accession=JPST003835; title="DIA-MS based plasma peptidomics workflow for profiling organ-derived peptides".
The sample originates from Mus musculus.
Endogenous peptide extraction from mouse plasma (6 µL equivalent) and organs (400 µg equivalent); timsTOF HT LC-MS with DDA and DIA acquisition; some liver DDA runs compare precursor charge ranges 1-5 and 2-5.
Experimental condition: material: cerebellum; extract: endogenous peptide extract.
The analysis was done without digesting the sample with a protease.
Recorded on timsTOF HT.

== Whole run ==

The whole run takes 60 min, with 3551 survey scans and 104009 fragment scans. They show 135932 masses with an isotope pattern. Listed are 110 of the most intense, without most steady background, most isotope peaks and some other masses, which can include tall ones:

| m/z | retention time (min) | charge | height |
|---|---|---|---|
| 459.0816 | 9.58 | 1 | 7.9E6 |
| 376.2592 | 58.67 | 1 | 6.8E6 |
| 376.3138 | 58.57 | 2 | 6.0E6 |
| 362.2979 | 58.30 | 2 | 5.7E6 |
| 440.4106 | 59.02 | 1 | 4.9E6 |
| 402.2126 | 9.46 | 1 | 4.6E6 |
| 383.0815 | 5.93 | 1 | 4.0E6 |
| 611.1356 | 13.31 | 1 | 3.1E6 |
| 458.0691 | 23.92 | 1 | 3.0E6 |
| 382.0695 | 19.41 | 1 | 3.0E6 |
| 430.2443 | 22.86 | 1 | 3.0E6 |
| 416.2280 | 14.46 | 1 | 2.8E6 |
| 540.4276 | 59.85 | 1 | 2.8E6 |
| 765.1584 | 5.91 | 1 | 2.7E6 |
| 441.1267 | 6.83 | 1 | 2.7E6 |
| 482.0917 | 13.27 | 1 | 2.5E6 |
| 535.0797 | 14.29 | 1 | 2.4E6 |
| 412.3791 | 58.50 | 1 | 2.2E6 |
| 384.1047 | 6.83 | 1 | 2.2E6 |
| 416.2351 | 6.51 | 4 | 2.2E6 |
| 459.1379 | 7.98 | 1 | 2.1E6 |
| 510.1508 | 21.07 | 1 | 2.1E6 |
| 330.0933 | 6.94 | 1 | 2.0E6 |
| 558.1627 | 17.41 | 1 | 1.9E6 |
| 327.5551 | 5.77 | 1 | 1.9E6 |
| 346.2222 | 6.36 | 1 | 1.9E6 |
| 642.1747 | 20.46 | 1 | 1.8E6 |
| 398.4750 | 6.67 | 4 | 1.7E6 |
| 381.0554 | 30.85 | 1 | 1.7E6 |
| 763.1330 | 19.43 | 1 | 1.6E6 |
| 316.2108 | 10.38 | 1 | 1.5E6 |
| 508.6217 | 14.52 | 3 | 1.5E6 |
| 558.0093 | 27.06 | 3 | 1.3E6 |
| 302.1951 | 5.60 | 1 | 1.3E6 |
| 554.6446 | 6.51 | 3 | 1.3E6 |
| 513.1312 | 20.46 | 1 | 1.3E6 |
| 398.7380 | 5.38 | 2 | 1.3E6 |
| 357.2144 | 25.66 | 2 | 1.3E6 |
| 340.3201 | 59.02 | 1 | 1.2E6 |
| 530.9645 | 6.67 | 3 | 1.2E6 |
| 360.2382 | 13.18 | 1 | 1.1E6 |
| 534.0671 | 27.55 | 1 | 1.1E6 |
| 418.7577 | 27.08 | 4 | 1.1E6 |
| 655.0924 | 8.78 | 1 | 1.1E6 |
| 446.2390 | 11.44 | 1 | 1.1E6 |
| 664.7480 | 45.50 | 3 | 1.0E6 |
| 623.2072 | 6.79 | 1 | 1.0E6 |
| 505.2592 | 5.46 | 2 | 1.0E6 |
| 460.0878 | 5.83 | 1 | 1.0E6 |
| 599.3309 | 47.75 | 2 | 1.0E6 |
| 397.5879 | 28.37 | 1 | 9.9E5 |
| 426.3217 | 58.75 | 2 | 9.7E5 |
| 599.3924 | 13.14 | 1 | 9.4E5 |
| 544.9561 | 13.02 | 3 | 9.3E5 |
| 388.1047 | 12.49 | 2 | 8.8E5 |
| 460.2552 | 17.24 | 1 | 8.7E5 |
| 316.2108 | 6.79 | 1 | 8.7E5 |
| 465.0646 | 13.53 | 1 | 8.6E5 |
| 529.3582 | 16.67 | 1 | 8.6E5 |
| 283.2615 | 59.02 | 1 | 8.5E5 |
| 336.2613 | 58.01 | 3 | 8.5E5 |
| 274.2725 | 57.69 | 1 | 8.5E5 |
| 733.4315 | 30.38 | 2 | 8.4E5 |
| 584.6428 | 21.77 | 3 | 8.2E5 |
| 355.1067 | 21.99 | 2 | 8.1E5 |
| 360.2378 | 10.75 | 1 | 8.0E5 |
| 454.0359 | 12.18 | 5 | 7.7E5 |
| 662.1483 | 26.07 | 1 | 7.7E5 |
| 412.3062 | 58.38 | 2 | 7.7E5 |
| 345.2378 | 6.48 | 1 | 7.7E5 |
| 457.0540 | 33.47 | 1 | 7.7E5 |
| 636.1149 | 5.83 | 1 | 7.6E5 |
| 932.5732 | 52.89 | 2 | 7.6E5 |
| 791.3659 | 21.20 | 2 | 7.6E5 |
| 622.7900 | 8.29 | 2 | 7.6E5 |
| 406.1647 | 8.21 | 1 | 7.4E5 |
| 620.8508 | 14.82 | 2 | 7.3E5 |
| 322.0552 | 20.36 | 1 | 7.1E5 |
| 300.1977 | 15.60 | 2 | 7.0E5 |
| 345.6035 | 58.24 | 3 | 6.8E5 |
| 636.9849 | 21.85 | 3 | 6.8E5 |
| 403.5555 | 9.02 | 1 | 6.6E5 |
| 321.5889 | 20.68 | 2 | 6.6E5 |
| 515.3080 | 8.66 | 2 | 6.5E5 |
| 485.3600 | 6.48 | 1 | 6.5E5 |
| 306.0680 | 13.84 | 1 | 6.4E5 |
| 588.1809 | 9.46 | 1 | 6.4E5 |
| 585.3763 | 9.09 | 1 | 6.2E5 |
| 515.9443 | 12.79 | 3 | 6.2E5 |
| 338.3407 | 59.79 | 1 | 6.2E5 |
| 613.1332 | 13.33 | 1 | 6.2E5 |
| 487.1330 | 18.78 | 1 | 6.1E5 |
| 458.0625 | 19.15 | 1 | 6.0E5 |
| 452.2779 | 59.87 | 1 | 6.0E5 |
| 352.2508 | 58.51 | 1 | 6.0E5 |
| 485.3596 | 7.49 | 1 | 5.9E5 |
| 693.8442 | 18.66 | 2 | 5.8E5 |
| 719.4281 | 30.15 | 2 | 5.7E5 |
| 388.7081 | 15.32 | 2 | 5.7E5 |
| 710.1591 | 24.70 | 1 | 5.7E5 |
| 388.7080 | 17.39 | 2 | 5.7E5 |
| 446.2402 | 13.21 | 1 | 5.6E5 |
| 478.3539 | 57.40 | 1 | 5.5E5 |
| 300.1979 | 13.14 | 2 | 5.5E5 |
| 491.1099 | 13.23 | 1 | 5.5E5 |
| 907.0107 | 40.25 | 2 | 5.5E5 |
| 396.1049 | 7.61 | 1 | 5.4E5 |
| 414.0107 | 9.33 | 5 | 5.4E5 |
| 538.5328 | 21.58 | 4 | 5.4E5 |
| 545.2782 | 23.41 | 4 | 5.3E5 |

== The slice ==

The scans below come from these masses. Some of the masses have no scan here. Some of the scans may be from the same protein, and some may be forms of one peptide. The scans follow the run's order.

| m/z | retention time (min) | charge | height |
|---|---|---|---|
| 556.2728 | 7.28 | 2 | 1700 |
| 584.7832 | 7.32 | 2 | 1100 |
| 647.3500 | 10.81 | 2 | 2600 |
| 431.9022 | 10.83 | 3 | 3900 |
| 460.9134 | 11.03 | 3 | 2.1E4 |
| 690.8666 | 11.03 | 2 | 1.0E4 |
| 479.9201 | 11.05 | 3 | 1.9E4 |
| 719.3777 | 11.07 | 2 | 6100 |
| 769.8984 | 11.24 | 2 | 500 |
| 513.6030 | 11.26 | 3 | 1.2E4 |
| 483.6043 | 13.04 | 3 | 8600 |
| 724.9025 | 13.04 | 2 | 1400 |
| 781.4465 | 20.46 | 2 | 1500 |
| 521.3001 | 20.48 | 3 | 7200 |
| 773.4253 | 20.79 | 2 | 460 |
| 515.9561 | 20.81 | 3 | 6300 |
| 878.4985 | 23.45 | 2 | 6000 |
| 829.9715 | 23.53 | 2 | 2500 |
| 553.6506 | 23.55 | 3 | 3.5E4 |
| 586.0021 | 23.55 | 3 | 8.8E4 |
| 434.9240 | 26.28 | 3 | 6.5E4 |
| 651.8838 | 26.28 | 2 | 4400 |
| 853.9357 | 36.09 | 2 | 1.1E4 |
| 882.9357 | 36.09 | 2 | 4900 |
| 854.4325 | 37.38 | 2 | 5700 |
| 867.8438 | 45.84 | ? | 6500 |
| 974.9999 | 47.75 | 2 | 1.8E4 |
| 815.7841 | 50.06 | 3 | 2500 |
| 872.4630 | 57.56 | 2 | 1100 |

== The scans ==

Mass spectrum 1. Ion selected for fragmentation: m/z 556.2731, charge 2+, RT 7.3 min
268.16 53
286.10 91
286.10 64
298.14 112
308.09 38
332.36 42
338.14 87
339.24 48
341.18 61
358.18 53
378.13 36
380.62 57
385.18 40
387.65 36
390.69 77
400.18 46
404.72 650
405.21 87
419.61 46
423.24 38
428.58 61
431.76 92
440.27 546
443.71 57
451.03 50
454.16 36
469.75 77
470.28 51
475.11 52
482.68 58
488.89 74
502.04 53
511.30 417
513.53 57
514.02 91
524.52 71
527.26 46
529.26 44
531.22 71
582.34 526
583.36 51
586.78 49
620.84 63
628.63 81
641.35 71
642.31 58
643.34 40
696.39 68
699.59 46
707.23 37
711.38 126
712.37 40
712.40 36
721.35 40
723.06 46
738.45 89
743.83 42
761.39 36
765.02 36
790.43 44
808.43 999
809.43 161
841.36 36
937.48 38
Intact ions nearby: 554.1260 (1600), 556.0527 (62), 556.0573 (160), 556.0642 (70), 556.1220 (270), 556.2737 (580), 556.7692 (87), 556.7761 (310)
Peak labels:
| m/z | ion |
|---|---|
| 440.27 | y4 |
| 511.30 | y5 |
| 582.34 | y6 |
| 711.38 | y7 |
| 808.43 | y8 |
| 404.72 | y8 2+ |
| 937.48 | y9 |
| 423.24 | y4-NH3 |
| 286.10 | b3-H2O |
| 298.14 | int. PEA |
Proposed peptide: SSEPEAAPAPR [very strong, 99%]

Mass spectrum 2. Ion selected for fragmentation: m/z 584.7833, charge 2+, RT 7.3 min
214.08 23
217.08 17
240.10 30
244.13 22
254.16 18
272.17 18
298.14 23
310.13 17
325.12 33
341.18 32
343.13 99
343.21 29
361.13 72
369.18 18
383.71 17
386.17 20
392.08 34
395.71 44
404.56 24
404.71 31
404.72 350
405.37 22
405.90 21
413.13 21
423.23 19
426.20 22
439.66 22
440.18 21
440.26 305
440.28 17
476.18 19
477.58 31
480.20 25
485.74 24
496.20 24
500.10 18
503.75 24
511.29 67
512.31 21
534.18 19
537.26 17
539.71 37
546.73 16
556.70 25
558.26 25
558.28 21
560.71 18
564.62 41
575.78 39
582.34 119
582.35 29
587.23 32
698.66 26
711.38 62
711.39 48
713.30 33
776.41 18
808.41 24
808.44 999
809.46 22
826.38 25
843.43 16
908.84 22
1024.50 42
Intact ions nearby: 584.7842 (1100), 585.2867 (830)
Compared with scan 1, this peptide measures about 57.02 Da heavier. Shared peaks include that scan's y4, y5, y6, y7, y8 and y8 2+.
Peak labels:
| m/z | ion |
|---|---|
| 272.17 | y2 |
| 343.21 | y3 |
| 440.26 | y4 |
| 511.29 | y5 |
| 582.34 | y6 |
| 711.38 | y7 |
| 808.44 | y8 |
| 404.72 | y8 2+ |
| 1024.50 | y10 |
| 361.13 | b4 |
| 587.23 | b6 |
| 423.23 | y4-NH3 |
| 395.71 | y8-H2O 2+ |
| 503.75 | y10-H2O 2+ |
| 214.08 | b3-H2O |
| 343.13 | b4-H2O |
| 440.18 | b5-H2O |
| 575.78 | prec-H2O 2+ |
| 217.08 | int. SE |
| 298.14 | int. PEA |
Proposed peptide: GSSEPEAAPAPR [very strong, 99%]

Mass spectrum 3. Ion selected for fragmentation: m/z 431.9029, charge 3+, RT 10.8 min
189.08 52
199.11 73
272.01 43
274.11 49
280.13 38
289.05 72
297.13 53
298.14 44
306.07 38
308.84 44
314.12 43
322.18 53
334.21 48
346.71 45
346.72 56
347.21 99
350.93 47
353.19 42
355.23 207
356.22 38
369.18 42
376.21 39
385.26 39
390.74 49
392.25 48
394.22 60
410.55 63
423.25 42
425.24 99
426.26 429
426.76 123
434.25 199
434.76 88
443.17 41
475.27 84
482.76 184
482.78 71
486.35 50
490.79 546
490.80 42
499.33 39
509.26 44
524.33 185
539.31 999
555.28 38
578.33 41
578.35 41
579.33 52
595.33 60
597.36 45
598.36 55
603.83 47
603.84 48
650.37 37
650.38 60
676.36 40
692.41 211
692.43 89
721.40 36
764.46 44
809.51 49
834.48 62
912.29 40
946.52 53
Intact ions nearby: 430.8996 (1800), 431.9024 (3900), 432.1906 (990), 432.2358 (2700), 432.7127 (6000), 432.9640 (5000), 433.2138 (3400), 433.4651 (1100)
Peak labels:
| m/z | ion |
|---|---|
| 355.23 | y6 2+ |
| 390.74 | y7 2+ |
| 426.26 | y8 2+ |
| 490.79 | y9 2+ |
| 539.31 | y10 2+ |
| 603.83 | y11 2+ |
| 443.17 | b4 |
| 524.33 | y4-NH3 |
| 692.41 | y6-NH3 |
| 346.72 | y6-NH3 2+ |
| 834.48 | y8-NH3 |
| 595.33 | y11-NH3 2+ |
| 280.13 | int. PEA-H2O |
| 298.14 | int. PEA |
| 369.18 | int. PEAA |
| 578.35 | int. PAPRR |
Proposed peptide: SEPEAAPAPRRL [very strong, 99%]

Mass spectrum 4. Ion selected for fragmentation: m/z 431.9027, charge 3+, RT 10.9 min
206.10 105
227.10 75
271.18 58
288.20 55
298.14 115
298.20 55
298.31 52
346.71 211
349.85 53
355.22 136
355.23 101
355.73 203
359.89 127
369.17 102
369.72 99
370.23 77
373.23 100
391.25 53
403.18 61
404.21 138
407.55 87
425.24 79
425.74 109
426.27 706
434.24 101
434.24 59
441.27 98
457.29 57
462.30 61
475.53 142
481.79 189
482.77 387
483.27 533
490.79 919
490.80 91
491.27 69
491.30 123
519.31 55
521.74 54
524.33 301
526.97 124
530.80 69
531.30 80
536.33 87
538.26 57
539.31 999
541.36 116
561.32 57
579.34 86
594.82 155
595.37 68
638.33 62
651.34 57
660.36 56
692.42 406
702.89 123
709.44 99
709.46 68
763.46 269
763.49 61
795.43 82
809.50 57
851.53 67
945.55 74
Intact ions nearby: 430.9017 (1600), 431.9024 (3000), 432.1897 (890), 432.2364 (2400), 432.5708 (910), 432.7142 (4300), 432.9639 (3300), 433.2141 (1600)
Same precursor as scan 3 and at about the same time. Recurring here: scan 3's y6 2+, y8 2+, y9 2+ and y10 2+.
Peak labels:
| m/z | ion |
|---|---|
| 288.20 | y2 |
| 541.36 | y4 |
| 271.18 | y4 2+ |
| 709.44 | y6 |
| 355.22 | y6 2+ |
| 851.53 | y8 |
| 426.27 | y8 2+ |
| 490.79 | y9 2+ |
| 539.31 | y10 2+ |
| 524.33 | y4-NH3 |
| 595.37 | y5-NH3 |
| 692.42 | y6-NH3 |
| 346.71 | y6-NH3 2+ |
| 763.46 | y7-NH3 |
| 481.79 | y9-H2O 2+ |
| 530.80 | y10-NH3 2+ |
| 594.82 | y11-H2O 2+ |
| 531.30 | y10-NH3 2+ iso1 |
Proposed peptide: SEPEAAPAPRRL [very strong, 99%]

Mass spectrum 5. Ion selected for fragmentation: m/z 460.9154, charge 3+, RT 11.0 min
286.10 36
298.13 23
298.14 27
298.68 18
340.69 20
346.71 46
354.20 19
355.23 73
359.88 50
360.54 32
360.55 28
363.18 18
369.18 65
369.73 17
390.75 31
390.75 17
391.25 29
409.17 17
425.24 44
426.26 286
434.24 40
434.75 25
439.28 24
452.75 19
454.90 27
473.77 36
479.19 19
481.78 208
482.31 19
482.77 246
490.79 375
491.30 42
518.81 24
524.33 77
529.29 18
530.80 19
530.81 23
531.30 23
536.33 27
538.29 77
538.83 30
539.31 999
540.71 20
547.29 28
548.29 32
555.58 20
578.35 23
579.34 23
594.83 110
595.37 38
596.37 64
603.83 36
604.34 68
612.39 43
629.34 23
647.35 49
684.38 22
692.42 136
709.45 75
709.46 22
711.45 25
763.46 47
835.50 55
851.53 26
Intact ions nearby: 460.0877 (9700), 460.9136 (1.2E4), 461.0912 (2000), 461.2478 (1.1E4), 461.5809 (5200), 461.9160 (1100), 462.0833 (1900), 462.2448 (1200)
Compared with scan 3, this peptide measures about 87.04 Da heavier. The peaks in common include scan 3's y6 2+, y7 2+, y8 2+, y9 2+, y10 2+ and y11 2+.
Peak labels:
| m/z | ion |
|---|---|
| 612.39 | y5 |
| 709.45 | y6 |
| 355.23 | y6 2+ |
| 390.75 | y7 2+ |
| 851.53 | y8 |
| 426.26 | y8 2+ |
| 490.79 | y9 2+ |
| 539.31 | y10 2+ |
| 359.88 | y10 3+ |
| 603.83 | y11 2+ |
| 647.35 | y12 2+ |
| 524.33 | y4-NH3 |
| 595.37 | y5-NH3 |
| 692.42 | y6-NH3 |
| 346.71 | y6-NH3 2+ |
| 763.46 | y7-NH3 |
| 481.78 | y9-H2O 2+ |
| 530.80 | y10-NH3 2+ |
| 594.83 | y11-H2O 2+ |
| 286.10 | b3-H2O |
| 454.90 | prec-H2O 3+ |
| 298.14 | int. PEA |
| 369.18 | int. PEAA |
| 578.35 | int. PAPRR |
| 531.30 | y10-NH3 2+ iso1 |
Proposed peptide: SSEPEAAPAPRRL [very strong, 99%]

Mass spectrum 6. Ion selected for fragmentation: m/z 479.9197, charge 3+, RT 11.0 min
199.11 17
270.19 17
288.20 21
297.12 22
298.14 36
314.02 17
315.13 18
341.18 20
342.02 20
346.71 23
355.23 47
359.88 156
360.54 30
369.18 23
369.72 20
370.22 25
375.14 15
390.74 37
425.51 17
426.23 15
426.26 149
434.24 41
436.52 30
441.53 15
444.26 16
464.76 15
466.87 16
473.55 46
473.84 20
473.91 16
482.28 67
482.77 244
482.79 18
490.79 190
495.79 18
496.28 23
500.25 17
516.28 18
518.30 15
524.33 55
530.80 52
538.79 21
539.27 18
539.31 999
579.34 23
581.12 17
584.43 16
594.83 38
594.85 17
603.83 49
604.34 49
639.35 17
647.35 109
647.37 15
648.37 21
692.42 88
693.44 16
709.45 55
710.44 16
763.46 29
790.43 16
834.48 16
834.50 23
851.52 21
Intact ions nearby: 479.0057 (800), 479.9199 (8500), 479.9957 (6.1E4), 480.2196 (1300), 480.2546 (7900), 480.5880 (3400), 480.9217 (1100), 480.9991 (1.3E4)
Compared with scan 5, this peptide measures about 57.01 Da heavier. Shared peaks include scan 5's y6 2+, y7 2+, y8, y8 2+, y9 2+, y10 2+, y11 2+ and y12 2+.
Peak labels:
| m/z | ion |
|---|---|
| 288.20 | y2 |
| 709.45 | y6 |
| 355.23 | y6 2+ |
| 390.74 | y7 2+ |
| 851.52 | y8 |
| 426.26 | y8 2+ |
| 490.79 | y9 2+ |
| 539.31 | y10 2+ |
| 603.83 | y11 2+ |
| 647.35 | y12 2+ |
| 270.19 | y2-H2O |
| 524.33 | y4-NH3 |
| 692.42 | y6-NH3 |
| 346.71 | y6-NH3 2+ |
| 763.46 | y7-NH3 |
| 834.50 | y8-NH3 |
| 482.28 | y9-NH3 2+ |
| 530.80 | y10-NH3 2+ |
| 594.83 | y11-H2O 2+ |
| 473.91 | prec-H2O 3+ |
| 298.14 | int. PEA |
| 369.18 | int. PEAA |
Proposed peptide: GSSEPEAAPAPRRL [very strong, 99%]

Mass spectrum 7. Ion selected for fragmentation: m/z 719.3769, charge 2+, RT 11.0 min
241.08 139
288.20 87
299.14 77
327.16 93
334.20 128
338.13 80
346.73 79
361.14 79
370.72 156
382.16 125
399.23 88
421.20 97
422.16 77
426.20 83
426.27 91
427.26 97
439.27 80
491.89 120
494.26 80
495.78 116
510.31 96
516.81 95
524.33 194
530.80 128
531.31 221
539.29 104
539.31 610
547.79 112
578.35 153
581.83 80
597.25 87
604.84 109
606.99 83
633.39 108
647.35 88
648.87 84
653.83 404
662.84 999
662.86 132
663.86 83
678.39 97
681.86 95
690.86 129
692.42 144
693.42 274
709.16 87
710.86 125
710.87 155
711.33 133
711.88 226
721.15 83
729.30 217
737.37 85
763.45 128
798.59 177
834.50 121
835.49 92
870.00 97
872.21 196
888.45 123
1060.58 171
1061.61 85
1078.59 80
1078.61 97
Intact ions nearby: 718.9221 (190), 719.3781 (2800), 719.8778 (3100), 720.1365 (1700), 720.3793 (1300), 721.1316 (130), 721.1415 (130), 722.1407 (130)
The same neutral mass as scan 6, at another charge and at about the same time. The peaks in common include that scan's y2, y8 2+, y10 2+ and y12 2+.
Peak labels:
| m/z | ion |
|---|---|
| 288.20 | y2 |
| 426.27 | y8 2+ |
| 539.31 | y10 2+ |
| 647.35 | y12 2+ |
| 690.86 | y13 2+ |
| 361.14 | b4 |
| 729.30 | b8 |
| 653.83 | b13 2+ |
| 524.33 | y4-NH3 |
| 692.42 | y6-NH3 |
| 763.45 | y7-NH3 |
| 834.50 | y8-NH3 |
| 1060.58 | y10-NH3 |
| 530.80 | y10-NH3 2+ |
| 681.86 | y13-H2O 2+ |
| 710.87 | prec-NH3 2+ |
| 578.35 | int. PAPRR |
Proposed peptide: GSSEPEAAPAPRRL [very strong, 99%]

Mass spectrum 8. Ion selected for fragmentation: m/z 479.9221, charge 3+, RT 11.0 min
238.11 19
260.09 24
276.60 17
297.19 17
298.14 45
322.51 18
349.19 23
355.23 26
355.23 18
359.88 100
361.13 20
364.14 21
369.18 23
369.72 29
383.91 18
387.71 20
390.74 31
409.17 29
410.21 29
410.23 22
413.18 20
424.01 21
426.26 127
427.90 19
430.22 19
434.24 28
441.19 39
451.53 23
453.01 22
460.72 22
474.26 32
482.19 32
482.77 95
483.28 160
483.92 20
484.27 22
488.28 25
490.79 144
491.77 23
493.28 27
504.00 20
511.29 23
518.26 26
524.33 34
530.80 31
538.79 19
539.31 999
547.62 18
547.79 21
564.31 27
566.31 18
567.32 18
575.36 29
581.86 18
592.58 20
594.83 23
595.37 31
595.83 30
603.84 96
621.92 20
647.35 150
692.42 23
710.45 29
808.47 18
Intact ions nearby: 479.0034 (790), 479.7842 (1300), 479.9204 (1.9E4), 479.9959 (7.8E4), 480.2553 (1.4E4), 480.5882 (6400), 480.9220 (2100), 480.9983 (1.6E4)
The same neutral mass as scan 7, in a different charge state and at about the same time. The peaks in common include that scan's b4, y8 2+, y10 2+ and y12 2+.
Peak labels:
| m/z | ion |
|---|---|
| 355.23 | y6 2+ |
| 390.74 | y7 2+ |
| 426.26 | y8 2+ |
| 490.79 | y9 2+ |
| 539.31 | y10 2+ |
| 603.84 | y11 2+ |
| 647.35 | y12 2+ |
| 361.13 | b4 |
| 524.33 | y4-NH3 |
| 595.37 | y5-NH3 |
| 692.42 | y6-NH3 |
| 530.80 | y10-NH3 2+ |
| 594.83 | y11-H2O 2+ |
| 298.14 | int. PEA |
Proposed peptide: GSSEPEAAPAPRRL [very strong, 99%]

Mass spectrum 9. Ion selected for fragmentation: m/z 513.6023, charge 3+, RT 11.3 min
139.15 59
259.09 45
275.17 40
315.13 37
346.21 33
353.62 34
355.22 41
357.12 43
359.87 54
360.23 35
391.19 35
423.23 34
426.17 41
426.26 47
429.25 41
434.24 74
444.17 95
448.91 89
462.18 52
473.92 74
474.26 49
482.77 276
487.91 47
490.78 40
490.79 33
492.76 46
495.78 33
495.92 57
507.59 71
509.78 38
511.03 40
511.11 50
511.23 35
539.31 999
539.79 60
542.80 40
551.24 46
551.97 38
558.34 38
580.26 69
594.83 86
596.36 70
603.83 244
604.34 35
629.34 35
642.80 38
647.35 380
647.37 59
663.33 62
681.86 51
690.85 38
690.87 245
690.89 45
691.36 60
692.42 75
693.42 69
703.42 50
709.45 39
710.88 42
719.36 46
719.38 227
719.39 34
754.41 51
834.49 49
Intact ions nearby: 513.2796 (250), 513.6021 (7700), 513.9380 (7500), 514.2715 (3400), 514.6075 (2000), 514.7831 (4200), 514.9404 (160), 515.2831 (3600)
Compared with scan 8, the neutral mass is about 101.04 Da heavier. Recurring here: scan 8's y6 2+, y8 2+, y9 2+, y10 2+, y11 2+ and y12 2+. Moved by the same mass: that scan's b4 to 462.18 (b5 here).
Peak labels:
| m/z | ion |
|---|---|
| 709.45 | y6 |
| 355.22 | y6 2+ |
| 426.26 | y8 2+ |
| 490.79 | y9 2+ |
| 539.31 | y10 2+ |
| 603.83 | y11 2+ |
| 647.35 | y12 2+ |
| 690.87 | y13 2+ |
| 719.38 | y14 2+ |
| 462.18 | b5 |
| 692.42 | y6-NH3 |
| 834.49 | y8-NH3 |
| 594.83 | y11-H2O 2+ |
| 681.86 | y13-H2O 2+ |
| 315.13 | b4-H2O |
| 444.17 | b5-H2O |
| 507.59 | prec-H2O 3+ |
Proposed peptide: TGSSEPEAAPAPRRL [very strong, 99%]

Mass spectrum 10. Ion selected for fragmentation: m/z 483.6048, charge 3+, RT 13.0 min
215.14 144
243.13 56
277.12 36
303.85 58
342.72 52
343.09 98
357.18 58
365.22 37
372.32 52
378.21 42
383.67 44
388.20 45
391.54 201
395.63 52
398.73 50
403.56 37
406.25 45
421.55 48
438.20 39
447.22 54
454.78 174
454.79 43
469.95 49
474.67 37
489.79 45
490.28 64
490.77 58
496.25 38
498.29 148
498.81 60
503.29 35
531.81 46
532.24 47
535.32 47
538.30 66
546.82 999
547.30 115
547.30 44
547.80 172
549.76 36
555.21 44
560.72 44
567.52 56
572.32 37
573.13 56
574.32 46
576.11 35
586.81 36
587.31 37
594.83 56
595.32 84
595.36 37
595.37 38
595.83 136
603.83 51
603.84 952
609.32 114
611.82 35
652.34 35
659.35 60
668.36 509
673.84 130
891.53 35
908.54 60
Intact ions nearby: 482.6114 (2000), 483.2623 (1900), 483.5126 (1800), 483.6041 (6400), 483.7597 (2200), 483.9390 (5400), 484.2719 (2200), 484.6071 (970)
Peak labels:
| m/z | ion |
|---|---|
| 406.25 | y7 2+ |
| 908.54 | y8 |
| 454.78 | y8 2+ |
| 498.29 | y9 2+ |
| 546.82 | y10 2+ |
| 603.84 | y11 2+ |
| 668.36 | y12 2+ |
| 243.13 | b2 |
| 357.18 | b3 |
| 659.35 | b12 2+ |
| 595.37 | y5-NH3 |
| 891.53 | y8-NH3 |
| 538.30 | y10-NH3 2+ |
| 594.83 | y11-H2O 2+ |
| 595.32 | y11-NH3 2+ |
| 215.14 | a2 |
Proposed peptide: LENPSPQAPARRL [very strong, 99%]

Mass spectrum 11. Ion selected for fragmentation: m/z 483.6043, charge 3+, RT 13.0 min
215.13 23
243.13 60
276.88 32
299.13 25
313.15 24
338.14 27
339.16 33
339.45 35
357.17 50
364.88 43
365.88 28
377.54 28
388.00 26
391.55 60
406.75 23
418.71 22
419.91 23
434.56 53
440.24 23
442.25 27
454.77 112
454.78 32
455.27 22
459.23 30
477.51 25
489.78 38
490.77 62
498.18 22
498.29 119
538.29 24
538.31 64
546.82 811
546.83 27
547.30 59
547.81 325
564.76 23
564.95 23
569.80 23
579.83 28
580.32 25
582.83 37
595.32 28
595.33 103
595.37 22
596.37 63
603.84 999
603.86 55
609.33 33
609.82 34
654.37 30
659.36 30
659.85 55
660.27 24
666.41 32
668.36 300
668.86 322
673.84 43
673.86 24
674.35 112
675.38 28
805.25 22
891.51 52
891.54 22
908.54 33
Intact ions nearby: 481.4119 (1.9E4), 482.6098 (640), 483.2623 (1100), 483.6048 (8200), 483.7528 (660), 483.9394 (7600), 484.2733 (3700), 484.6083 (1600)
Same precursor as scan 10 and at about the same time. Shared peaks include that scan's b3, b12 2+, y8, y8 2+, y9 2+, y10 2+, y11 2+ and y12 2+.
Peak labels:
| m/z | ion |
|---|---|
| 908.54 | y8 |
| 454.77 | y8 2+ |
| 498.29 | y9 2+ |
| 546.82 | y10 2+ |
| 364.88 | y10 3+ |
| 603.84 | y11 2+ |
| 668.36 | y12 2+ |
| 243.13 | b2 |
| 357.17 | b3 |
| 659.36 | b12 2+ |
| 595.37 | y5-NH3 |
| 666.41 | y6-NH3 |
| 891.51 | y8-NH3 |
| 489.78 | y9-NH3 2+ |
| 538.31 | y10-NH3 2+ |
| 595.33 | y11-NH3 2+ |
| 659.85 | y12-NH3 2+ |
| 339.16 | b3-H2O |
| 215.13 | a2 |
| 668.86 | y12 2+ iso1 |
Proposed peptide: LENPSPQAPARRL [very strong, 99%]

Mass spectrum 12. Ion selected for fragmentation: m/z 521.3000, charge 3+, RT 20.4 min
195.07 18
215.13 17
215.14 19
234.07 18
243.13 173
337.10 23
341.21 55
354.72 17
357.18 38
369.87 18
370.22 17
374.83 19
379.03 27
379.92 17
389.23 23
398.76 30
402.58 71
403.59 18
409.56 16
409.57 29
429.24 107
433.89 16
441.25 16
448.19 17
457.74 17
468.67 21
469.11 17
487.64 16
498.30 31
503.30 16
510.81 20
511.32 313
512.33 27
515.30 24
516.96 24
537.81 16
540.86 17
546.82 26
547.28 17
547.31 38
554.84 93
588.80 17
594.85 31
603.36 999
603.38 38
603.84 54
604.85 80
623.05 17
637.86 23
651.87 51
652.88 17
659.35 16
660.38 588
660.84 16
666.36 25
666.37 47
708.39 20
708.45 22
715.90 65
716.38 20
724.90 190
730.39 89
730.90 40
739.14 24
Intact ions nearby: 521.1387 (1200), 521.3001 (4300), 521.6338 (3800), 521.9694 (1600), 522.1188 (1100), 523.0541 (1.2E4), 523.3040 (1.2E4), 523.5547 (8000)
Against scan 10, the neutral mass is about 113.09 Da heavier. Recurring here: that scan's b2, b3 and b12 2+. Shifted by that mass, divided by the ion's charge: scan 10's y8 2+ to 511.32 (y9 2+ here), y9 2+ to 554.84 (y10 2+ here), y10 2+ to 603.36 (y11 2+ here), y11 2+ to 660.38 (y12 2+ here), y12 2+ to 724.90 (y13 2+ here).
Peak labels:
| m/z | ion |
|---|---|
| 398.76 | y7 2+ |
| 511.32 | y9 2+ |
| 554.84 | y10 2+ |
| 603.36 | y11 2+ |
| 402.58 | y11 3+ |
| 660.38 | y12 2+ |
| 724.90 | y13 2+ |
| 243.13 | b2 |
| 357.18 | b3 |
| 659.35 | b12 2+ |
| 715.90 | b13 2+ |
| 708.45 | y6-NH3 |
| 354.72 | y6-NH3 2+ |
| 594.85 | y11-NH3 2+ |
| 651.87 | y12-NH3 2+ |
| 716.38 | y13-NH3 2+ |
| 215.14 | a2 |
| 515.30 | prec-H2O 3+ |
Proposed peptide: LENPSPQAPARRLL [very strong, 99%]

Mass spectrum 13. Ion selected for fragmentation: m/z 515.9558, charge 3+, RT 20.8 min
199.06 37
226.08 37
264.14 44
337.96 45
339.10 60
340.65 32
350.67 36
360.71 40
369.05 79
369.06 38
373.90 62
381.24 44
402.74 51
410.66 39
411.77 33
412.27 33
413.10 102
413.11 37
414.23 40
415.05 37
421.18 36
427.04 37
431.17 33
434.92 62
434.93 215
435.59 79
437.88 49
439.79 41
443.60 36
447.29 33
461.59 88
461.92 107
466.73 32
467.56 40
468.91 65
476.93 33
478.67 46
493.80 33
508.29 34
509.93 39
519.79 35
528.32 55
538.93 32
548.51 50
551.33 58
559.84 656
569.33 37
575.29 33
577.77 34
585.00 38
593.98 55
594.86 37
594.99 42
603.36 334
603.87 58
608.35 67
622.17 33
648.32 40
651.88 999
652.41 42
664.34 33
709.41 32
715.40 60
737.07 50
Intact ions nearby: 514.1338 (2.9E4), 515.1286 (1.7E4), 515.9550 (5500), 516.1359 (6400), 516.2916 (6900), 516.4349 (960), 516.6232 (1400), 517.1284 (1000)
Peak labels:
| m/z | ion |
|---|---|
| 411.77 | y7 2+ |
| 447.29 | y8 2+ |
| 559.84 | y10 2+ |
| 603.36 | y11 2+ |
| 651.88 | y12 2+ |
| 434.93 | y12 3+ |
| 551.33 | y10-NH3 2+ |
| 226.08 | b2-H2O |
| 412.27 | y7 2+ iso1 |
Proposed peptide: ENPSPQAPARRLLP [strong, 90%]

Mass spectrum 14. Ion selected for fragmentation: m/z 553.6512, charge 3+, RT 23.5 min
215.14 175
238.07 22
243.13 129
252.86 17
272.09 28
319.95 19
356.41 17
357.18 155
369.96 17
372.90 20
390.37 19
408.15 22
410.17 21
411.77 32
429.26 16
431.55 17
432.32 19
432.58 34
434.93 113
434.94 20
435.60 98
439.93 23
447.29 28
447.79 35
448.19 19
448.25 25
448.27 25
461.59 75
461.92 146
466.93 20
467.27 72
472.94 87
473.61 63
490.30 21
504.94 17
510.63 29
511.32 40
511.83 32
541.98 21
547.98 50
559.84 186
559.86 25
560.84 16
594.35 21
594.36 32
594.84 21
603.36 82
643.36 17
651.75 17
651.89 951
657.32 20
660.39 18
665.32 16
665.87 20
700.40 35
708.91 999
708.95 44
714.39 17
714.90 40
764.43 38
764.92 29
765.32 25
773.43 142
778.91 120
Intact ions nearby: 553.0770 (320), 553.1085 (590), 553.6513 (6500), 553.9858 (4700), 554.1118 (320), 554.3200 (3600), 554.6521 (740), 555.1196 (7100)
Against scan 12, this peptide measures about 97.05 Da heavier. The peaks in common include that scan's b2 and b3. Shifted by that mass, divided by the ion's charge: that scan's y7 2+ to 447.29 (y8 2+ here), y9 2+ to 559.84 (y10 2+ here), y10 2+ to 603.36 (y11 2+ here), y11 2+ to 651.89 (y12 2+ here), y11 3+ to 434.93 (y12 3+ here).
Peak labels:
| m/z | ion |
|---|---|
| 411.77 | y7 2+ |
| 447.29 | y8 2+ |
| 511.32 | y9 2+ |
| 559.84 | y10 2+ |
| 603.36 | y11 2+ |
| 651.89 | y12 2+ |
| 434.93 | y12 3+ |
| 708.91 | y13 2+ |
| 472.94 | y13 3+ |
| 773.43 | y14 2+ |
| 243.13 | b2 |
| 357.18 | b3 |
| 594.36 | y11-H2O 2+ |
| 594.84 | y11-NH3 2+ |
| 764.43 | y14-H2O 2+ |
| 764.92 | y14-NH3 2+ |
| 215.14 | a2 |
| 547.98 | prec-NH3 3+ |
Proposed peptide: LENPSPQAPARRLLP [very strong, 99%]

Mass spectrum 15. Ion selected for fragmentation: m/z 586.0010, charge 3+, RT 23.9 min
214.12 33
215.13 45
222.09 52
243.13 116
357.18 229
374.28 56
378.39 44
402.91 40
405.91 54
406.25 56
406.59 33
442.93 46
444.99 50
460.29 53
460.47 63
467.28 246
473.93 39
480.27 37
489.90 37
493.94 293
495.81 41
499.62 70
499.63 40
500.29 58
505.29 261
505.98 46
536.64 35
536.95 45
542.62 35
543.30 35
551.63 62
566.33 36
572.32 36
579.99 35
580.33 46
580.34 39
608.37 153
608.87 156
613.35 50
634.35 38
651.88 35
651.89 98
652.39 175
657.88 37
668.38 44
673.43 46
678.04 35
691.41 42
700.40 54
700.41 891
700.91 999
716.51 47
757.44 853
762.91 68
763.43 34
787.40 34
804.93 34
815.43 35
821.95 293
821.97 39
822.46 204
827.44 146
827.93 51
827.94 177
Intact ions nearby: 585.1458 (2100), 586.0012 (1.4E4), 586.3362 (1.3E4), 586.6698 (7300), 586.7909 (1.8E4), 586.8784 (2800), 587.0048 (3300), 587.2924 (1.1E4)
Against scan 14, the neutral mass is about 97.05 Da heavier. Recurring here: scan 14's b2 and b3. Moved by the same mass, divided by the ion's charge: scan 14's y7 2+ to 460.29 (y8 2+ here), y8 2+ to 495.81 (y9 2+ here), y10 2+ to 608.37 (y11 2+ here), y11 2+ to 651.89 (y12 2+ here), y12 2+ to 700.41 (y13 2+ here).
Peak labels:
| m/z | ion |
|---|---|
| 460.29 | y8 2+ |
| 495.81 | y9 2+ |
| 608.37 | y11 2+ |
| 651.89 | y12 2+ |
| 700.41 | y13 2+ |
| 467.28 | y13 3+ |
| 757.44 | y14 2+ |
| 505.29 | y14 3+ |
| 821.95 | y15 2+ |
| 243.13 | b2 |
| 357.18 | b3 |
| 691.41 | y13-H2O 2+ |
| 763.43 | b14-H2O 2+ |
| 215.13 | a2 |
| 579.99 | prec-H2O 3+ |
| 580.33 | prec-NH3 3+ |
| 608.87 | y11 2+ iso1 |
| 700.91 | y13 2+ iso1 |
Proposed peptide: LENPSPQAPARRLLPP [strong, 90%]

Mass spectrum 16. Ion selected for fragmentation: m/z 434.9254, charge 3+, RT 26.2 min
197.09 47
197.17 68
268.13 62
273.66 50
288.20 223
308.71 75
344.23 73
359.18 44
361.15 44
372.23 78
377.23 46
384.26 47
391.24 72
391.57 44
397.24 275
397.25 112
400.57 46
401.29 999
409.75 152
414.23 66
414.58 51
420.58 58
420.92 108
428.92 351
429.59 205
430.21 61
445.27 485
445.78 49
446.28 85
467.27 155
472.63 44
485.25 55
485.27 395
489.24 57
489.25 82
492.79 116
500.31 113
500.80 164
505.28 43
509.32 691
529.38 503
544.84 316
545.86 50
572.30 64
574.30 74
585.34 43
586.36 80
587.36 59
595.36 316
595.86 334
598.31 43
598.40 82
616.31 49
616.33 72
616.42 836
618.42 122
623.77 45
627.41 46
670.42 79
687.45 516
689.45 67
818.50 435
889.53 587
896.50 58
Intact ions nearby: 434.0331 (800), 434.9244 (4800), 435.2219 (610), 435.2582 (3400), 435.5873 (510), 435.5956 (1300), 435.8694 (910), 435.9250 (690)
Peak labels:
| m/z | ion |
|---|---|
| 687.45 | y6 |
| 344.23 | y6 2+ |
| 818.50 | y7 |
| 409.75 | y7 2+ |
| 889.53 | y8 |
| 445.27 | y8 2+ |
| 509.32 | y9 2+ |
| 414.23 | b4 |
| 485.27 | b5 |
| 616.31 | b6 |
| 500.31 | y4-NH3 |
| 670.42 | y6-NH3 |
| 500.80 | y9-NH3 2+ |
| 268.13 | b3-H2O |
| 467.27 | b5-H2O |
| 598.31 | b6-H2O |
| 428.92 | prec-H2O 3+ |
Proposed peptide: GDIKAMLGLTKR [strong, 90%]

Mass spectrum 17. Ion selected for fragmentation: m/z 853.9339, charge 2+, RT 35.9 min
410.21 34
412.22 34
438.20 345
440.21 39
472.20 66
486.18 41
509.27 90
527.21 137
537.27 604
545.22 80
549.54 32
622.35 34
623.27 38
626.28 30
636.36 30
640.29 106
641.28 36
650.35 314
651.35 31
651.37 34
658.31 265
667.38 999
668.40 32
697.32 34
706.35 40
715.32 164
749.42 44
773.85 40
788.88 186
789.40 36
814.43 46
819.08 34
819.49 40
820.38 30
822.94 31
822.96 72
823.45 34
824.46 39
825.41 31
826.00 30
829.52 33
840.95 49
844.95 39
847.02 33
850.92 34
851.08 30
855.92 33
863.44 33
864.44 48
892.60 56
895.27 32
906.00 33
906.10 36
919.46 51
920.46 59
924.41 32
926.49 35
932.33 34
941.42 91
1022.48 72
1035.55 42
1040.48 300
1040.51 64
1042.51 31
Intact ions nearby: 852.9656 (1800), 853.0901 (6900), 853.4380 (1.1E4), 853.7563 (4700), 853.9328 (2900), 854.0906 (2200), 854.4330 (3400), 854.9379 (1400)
Peak labels:
| m/z | ion |
|---|---|
| 667.38 | y6 |
| 545.22 | b5 |
| 658.31 | b6 |
| 715.32 | b7 |
| 941.42 | b9 |
| 1040.48 | b10 |
| 650.35 | y6-NH3 |
| 749.42 | y7-NH3 |
| 527.21 | b5-H2O |
| 640.29 | b6-H2O |
| 641.28 | b6-NH3 |
| 697.32 | b7-H2O |
| 924.41 | b9-NH3 |
| 1022.48 | b10-H2O |
| 438.20 | int. PPEN |
| 440.21 | int. PENV |
| 472.20 | int. DQDL |
| 537.27 | int. PPENV |
Proposed peptide: SVDQDLGPEVPPENVL-[-0.9840] [strong, 90%]

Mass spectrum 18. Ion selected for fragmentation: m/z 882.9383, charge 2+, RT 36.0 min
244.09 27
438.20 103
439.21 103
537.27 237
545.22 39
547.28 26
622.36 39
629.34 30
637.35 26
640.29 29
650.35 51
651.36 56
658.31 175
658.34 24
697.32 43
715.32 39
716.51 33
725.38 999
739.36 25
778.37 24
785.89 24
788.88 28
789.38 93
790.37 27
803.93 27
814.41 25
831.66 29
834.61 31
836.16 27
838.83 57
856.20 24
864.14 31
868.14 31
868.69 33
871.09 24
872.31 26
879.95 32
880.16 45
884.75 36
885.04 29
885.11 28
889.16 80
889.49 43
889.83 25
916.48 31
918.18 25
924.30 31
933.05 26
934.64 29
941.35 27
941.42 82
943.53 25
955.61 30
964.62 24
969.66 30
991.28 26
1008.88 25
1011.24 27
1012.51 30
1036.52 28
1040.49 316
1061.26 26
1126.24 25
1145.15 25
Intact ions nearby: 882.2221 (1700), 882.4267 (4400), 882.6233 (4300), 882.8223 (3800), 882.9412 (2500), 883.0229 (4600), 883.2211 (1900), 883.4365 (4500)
Relative to scan 17, the neutral mass is about 58.01 Da heavier. Shared peaks include that scan's b5, b6, b7, b9 and b10. Shifted by that mass: that scan's y6 to 725.38 (y7 here).
Peak labels:
| m/z | ion |
|---|---|
| 725.38 | y7 |
| 545.22 | b5 |
| 658.31 | b6 |
| 715.32 | b7 |
| 941.42 | b9 |
| 1040.49 | b10 |
| 640.29 | b6-H2O |
| 697.32 | b7-H2O |
| 244.09 | int. DQ |
| 438.20 | int. PPEN |
| 537.27 | int. PPENV |
| 650.35 | int. PPENVL |
Proposed peptide: SVDQDLGPEVPPENVLG [strong, 90%]

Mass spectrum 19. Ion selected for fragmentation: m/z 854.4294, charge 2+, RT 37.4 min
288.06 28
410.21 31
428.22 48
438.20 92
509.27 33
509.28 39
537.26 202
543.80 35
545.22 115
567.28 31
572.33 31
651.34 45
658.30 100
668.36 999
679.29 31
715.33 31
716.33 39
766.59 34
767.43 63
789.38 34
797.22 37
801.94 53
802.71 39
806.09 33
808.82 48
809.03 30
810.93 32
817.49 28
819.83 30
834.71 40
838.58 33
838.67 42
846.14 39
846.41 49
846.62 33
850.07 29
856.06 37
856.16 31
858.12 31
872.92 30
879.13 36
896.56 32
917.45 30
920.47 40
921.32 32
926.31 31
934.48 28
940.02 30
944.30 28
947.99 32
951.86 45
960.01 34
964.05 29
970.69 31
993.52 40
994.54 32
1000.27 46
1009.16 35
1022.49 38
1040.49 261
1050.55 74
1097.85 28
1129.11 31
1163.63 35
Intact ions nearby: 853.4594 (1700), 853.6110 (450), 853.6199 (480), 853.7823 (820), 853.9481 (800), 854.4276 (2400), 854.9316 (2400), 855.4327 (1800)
Against scan 17, this peptide measures about 0.99 Da heavier. The peaks in common include scan 17's b5, b6, b7 and b10. Moved by the same mass: scan 17's y6 to 668.36.
Peak labels:
| m/z | ion |
|---|---|
| 668.36 | y6 |
| 767.43 | y7 |
| 1050.55 | y10 |
| 1163.63 | y11 |
| 545.22 | b5 |
| 658.30 | b6 |
| 715.33 | b7 |
| 1040.49 | b10 |
| 651.34 | y6-NH3 |
| 1022.49 | b10-H2O |
| 438.20 | int. PPEN |
| 537.26 | int. PPENV |
Proposed peptide: SVDQDLGPEVPPENVL [strong, 90%]

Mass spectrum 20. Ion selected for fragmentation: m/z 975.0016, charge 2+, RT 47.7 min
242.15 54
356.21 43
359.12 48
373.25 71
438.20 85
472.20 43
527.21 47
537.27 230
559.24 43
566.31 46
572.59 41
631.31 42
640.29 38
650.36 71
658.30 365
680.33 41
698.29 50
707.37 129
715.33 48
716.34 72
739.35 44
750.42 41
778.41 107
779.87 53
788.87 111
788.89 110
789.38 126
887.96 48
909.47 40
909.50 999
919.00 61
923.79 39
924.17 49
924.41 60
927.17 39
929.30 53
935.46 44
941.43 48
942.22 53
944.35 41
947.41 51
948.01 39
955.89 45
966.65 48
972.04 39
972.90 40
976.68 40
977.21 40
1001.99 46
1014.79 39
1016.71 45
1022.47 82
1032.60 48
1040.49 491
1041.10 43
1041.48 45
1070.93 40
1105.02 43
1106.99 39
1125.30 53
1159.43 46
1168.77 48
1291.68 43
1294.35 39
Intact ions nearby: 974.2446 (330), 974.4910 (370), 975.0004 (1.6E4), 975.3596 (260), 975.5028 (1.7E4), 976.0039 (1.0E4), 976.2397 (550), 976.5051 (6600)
Compared with scan 18, this peptide measures about 184.13 Da heavier. The peaks in common include scan 18's b6, b7, b9 and b10. Shifted by that mass: that scan's y7 to 909.50 (y9 here).
Peak labels:
| m/z | ion |
|---|---|
| 373.25 | y4 |
| 909.50 | y9 |
| 1291.68 | y13 |
| 658.30 | b6 |
| 715.33 | b7 |
| 941.43 | b9 |
| 1040.49 | b10 |
| 242.15 | y3-H2O |
| 527.21 | b5-H2O |
| 640.29 | b6-H2O |
| 698.29 | b7-NH3 |
| 924.41 | b9-NH3 |
| 1022.47 | b10-H2O |
| 359.12 | int. DQD |
| 438.20 | int. PPEN |
| 472.20 | int. DQDL |
| 537.27 | int. PPENV |
| 650.36 | int. PPENVL |
Proposed peptide: SVDQDLGPEVPPENVLGAL [strong, 90%]

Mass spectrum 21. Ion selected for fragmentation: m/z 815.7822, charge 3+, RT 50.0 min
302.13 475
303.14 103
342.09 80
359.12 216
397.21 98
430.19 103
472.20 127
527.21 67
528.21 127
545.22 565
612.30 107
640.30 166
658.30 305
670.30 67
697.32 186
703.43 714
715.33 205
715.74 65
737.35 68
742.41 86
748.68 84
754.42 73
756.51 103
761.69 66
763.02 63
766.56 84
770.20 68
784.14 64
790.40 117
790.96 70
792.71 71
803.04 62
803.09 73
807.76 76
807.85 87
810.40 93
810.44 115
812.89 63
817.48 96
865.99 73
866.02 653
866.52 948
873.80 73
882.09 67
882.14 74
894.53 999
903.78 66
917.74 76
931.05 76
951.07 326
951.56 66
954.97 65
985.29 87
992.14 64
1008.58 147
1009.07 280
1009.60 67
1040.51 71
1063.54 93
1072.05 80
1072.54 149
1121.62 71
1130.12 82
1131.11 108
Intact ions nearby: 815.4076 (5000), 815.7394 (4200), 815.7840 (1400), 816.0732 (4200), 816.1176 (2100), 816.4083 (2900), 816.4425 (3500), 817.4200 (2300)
Compared with scan 18, this peptide measures about 680.46 Da heavier. Recurring here: that scan's b5, b6 and b7.
Peak labels:
| m/z | ion |
|---|---|
| 756.51 | y7 |
| 703.43 | y13 2+ |
| 817.48 | y15 2+ |
| 866.02 | y16 2+ |
| 894.53 | y17 2+ |
| 951.07 | y18 2+ |
| 1008.58 | y19 2+ |
| 1130.12 | y21 2+ |
| 302.13 | b3 |
| 430.19 | b4 |
| 545.22 | b5 |
| 658.30 | b6 |
| 715.33 | b7 |
| 1121.62 | y21-NH3 2+ |
| 527.21 | b5-H2O |
| 640.30 | b6-H2O |
| 697.32 | b7-H2O |
| 359.12 | int. DQD |
| 397.21 | int. LGPE |
| 472.20 | int. DQDL |
| 866.52 | y16 2+ iso1 |
Proposed peptide: SVDQDLGPEVPPENVLGALLRVK [strong, 90%]

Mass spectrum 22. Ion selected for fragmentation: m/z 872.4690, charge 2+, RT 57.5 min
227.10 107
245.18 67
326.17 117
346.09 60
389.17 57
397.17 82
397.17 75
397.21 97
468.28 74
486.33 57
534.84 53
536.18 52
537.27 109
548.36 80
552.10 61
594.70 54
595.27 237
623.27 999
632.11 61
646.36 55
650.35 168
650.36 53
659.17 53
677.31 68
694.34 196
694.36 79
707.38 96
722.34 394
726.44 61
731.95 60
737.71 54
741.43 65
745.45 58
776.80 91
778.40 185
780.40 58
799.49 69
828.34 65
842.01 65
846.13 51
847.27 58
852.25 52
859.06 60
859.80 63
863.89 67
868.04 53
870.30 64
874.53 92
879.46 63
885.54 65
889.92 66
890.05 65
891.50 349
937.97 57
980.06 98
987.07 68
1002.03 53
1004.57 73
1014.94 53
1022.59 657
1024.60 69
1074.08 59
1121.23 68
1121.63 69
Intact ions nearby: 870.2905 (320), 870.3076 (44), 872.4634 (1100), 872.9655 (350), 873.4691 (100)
Peak labels:
| m/z | ion |
|---|---|
| 245.18 | y2 |
| 486.33 | y5 |
| 1022.59 | y10 |
| 397.17 | b4 |
| 623.27 | b6 |
| 722.34 | b7 |
| 1004.57 | y10-H2O |
| 595.27 | a6 |
| 694.34 | a7 |
| 397.21 | int. LGPE |
| 537.27 | int. PPENV |
| 650.35 | int. PPENVL |
Proposed peptide: [-17.0265]-QDLGPEVPPENVLGALL [moderate, 80%] or none of these [very weak, 20%]

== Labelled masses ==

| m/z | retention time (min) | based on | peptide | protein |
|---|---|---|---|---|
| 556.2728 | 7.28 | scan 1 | SSEPEAAPAPR | Pcsk1n |
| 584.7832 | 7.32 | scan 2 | GSSEPEAAPAPR | Pcsk1n |
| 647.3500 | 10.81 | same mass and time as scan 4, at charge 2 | SEPEAAPAPRRL | Pcsk1n |
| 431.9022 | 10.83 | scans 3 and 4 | SEPEAAPAPRRL | Pcsk1n |
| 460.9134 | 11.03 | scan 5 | SSEPEAAPAPRRL | Pcsk1n |
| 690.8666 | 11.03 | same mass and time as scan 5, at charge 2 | SSEPEAAPAPRRL | Pcsk1n |
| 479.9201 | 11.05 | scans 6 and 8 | GSSEPEAAPAPRRL | Pcsk1n |
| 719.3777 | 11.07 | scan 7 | GSSEPEAAPAPRRL | Pcsk1n |
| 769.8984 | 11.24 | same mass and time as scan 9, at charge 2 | TGSSEPEAAPAPRRL | Pcsk1n |
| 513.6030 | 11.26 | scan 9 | TGSSEPEAAPAPRRL | Pcsk1n |
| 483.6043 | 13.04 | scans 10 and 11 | LENPSPQAPARRL | Pcsk1n |
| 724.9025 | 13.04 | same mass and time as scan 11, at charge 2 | LENPSPQAPARRL | Pcsk1n |
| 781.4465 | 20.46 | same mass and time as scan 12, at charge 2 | LENPSPQAPARRLL | Pcsk1n |
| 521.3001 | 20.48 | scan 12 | LENPSPQAPARRLL | Pcsk1n |
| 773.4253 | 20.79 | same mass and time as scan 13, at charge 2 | ENPSPQAPARRLLP | Pcsk1n |
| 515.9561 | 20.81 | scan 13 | ENPSPQAPARRLLP | Pcsk1n |
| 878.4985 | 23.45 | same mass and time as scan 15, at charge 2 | LENPSPQAPARRLLPP | Pcsk1n |
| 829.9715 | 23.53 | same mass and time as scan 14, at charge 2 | LENPSPQAPARRLLP | Pcsk1n |
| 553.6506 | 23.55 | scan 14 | LENPSPQAPARRLLP | Pcsk1n |
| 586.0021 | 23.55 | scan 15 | LENPSPQAPARRLLPP | Pcsk1n |
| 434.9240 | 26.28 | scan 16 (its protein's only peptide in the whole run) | GDIKAMLGLTKR | Palb2 (rests on one peptide) |
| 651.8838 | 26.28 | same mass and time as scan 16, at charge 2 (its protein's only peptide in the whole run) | GDIKAMLGLTKR | Palb2 (rests on one peptide) |
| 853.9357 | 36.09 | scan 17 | SVDQDLGPEVPPENVL-[-0.9840] | Pcsk1n |
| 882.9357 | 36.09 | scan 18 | SVDQDLGPEVPPENVLG | Pcsk1n |
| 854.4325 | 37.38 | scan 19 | SVDQDLGPEVPPENVL | Pcsk1n |
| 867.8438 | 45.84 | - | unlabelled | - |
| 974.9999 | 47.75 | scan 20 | SVDQDLGPEVPPENVLGAL | Pcsk1n |
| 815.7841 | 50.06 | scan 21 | SVDQDLGPEVPPENVLGALLRVK | Pcsk1n |
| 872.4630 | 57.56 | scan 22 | [-17.0265]-QDLGPEVPPENVLGALL (uncertain) | Pcsk1n, if the peptide is right |

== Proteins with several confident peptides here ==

- Scans 1, 2, 3, 4, 5, 6, 7, 8, 9, 10, 11, 12, 13, 14, 15, 17, 18, 19, 20 and 21: 15 peptides of ProSAAS (Pcsk1n, Q9QXV0). These scans cover residues 202-216, 219-241 and 243-258 of its 258 residues. Scan 22 may belong here too.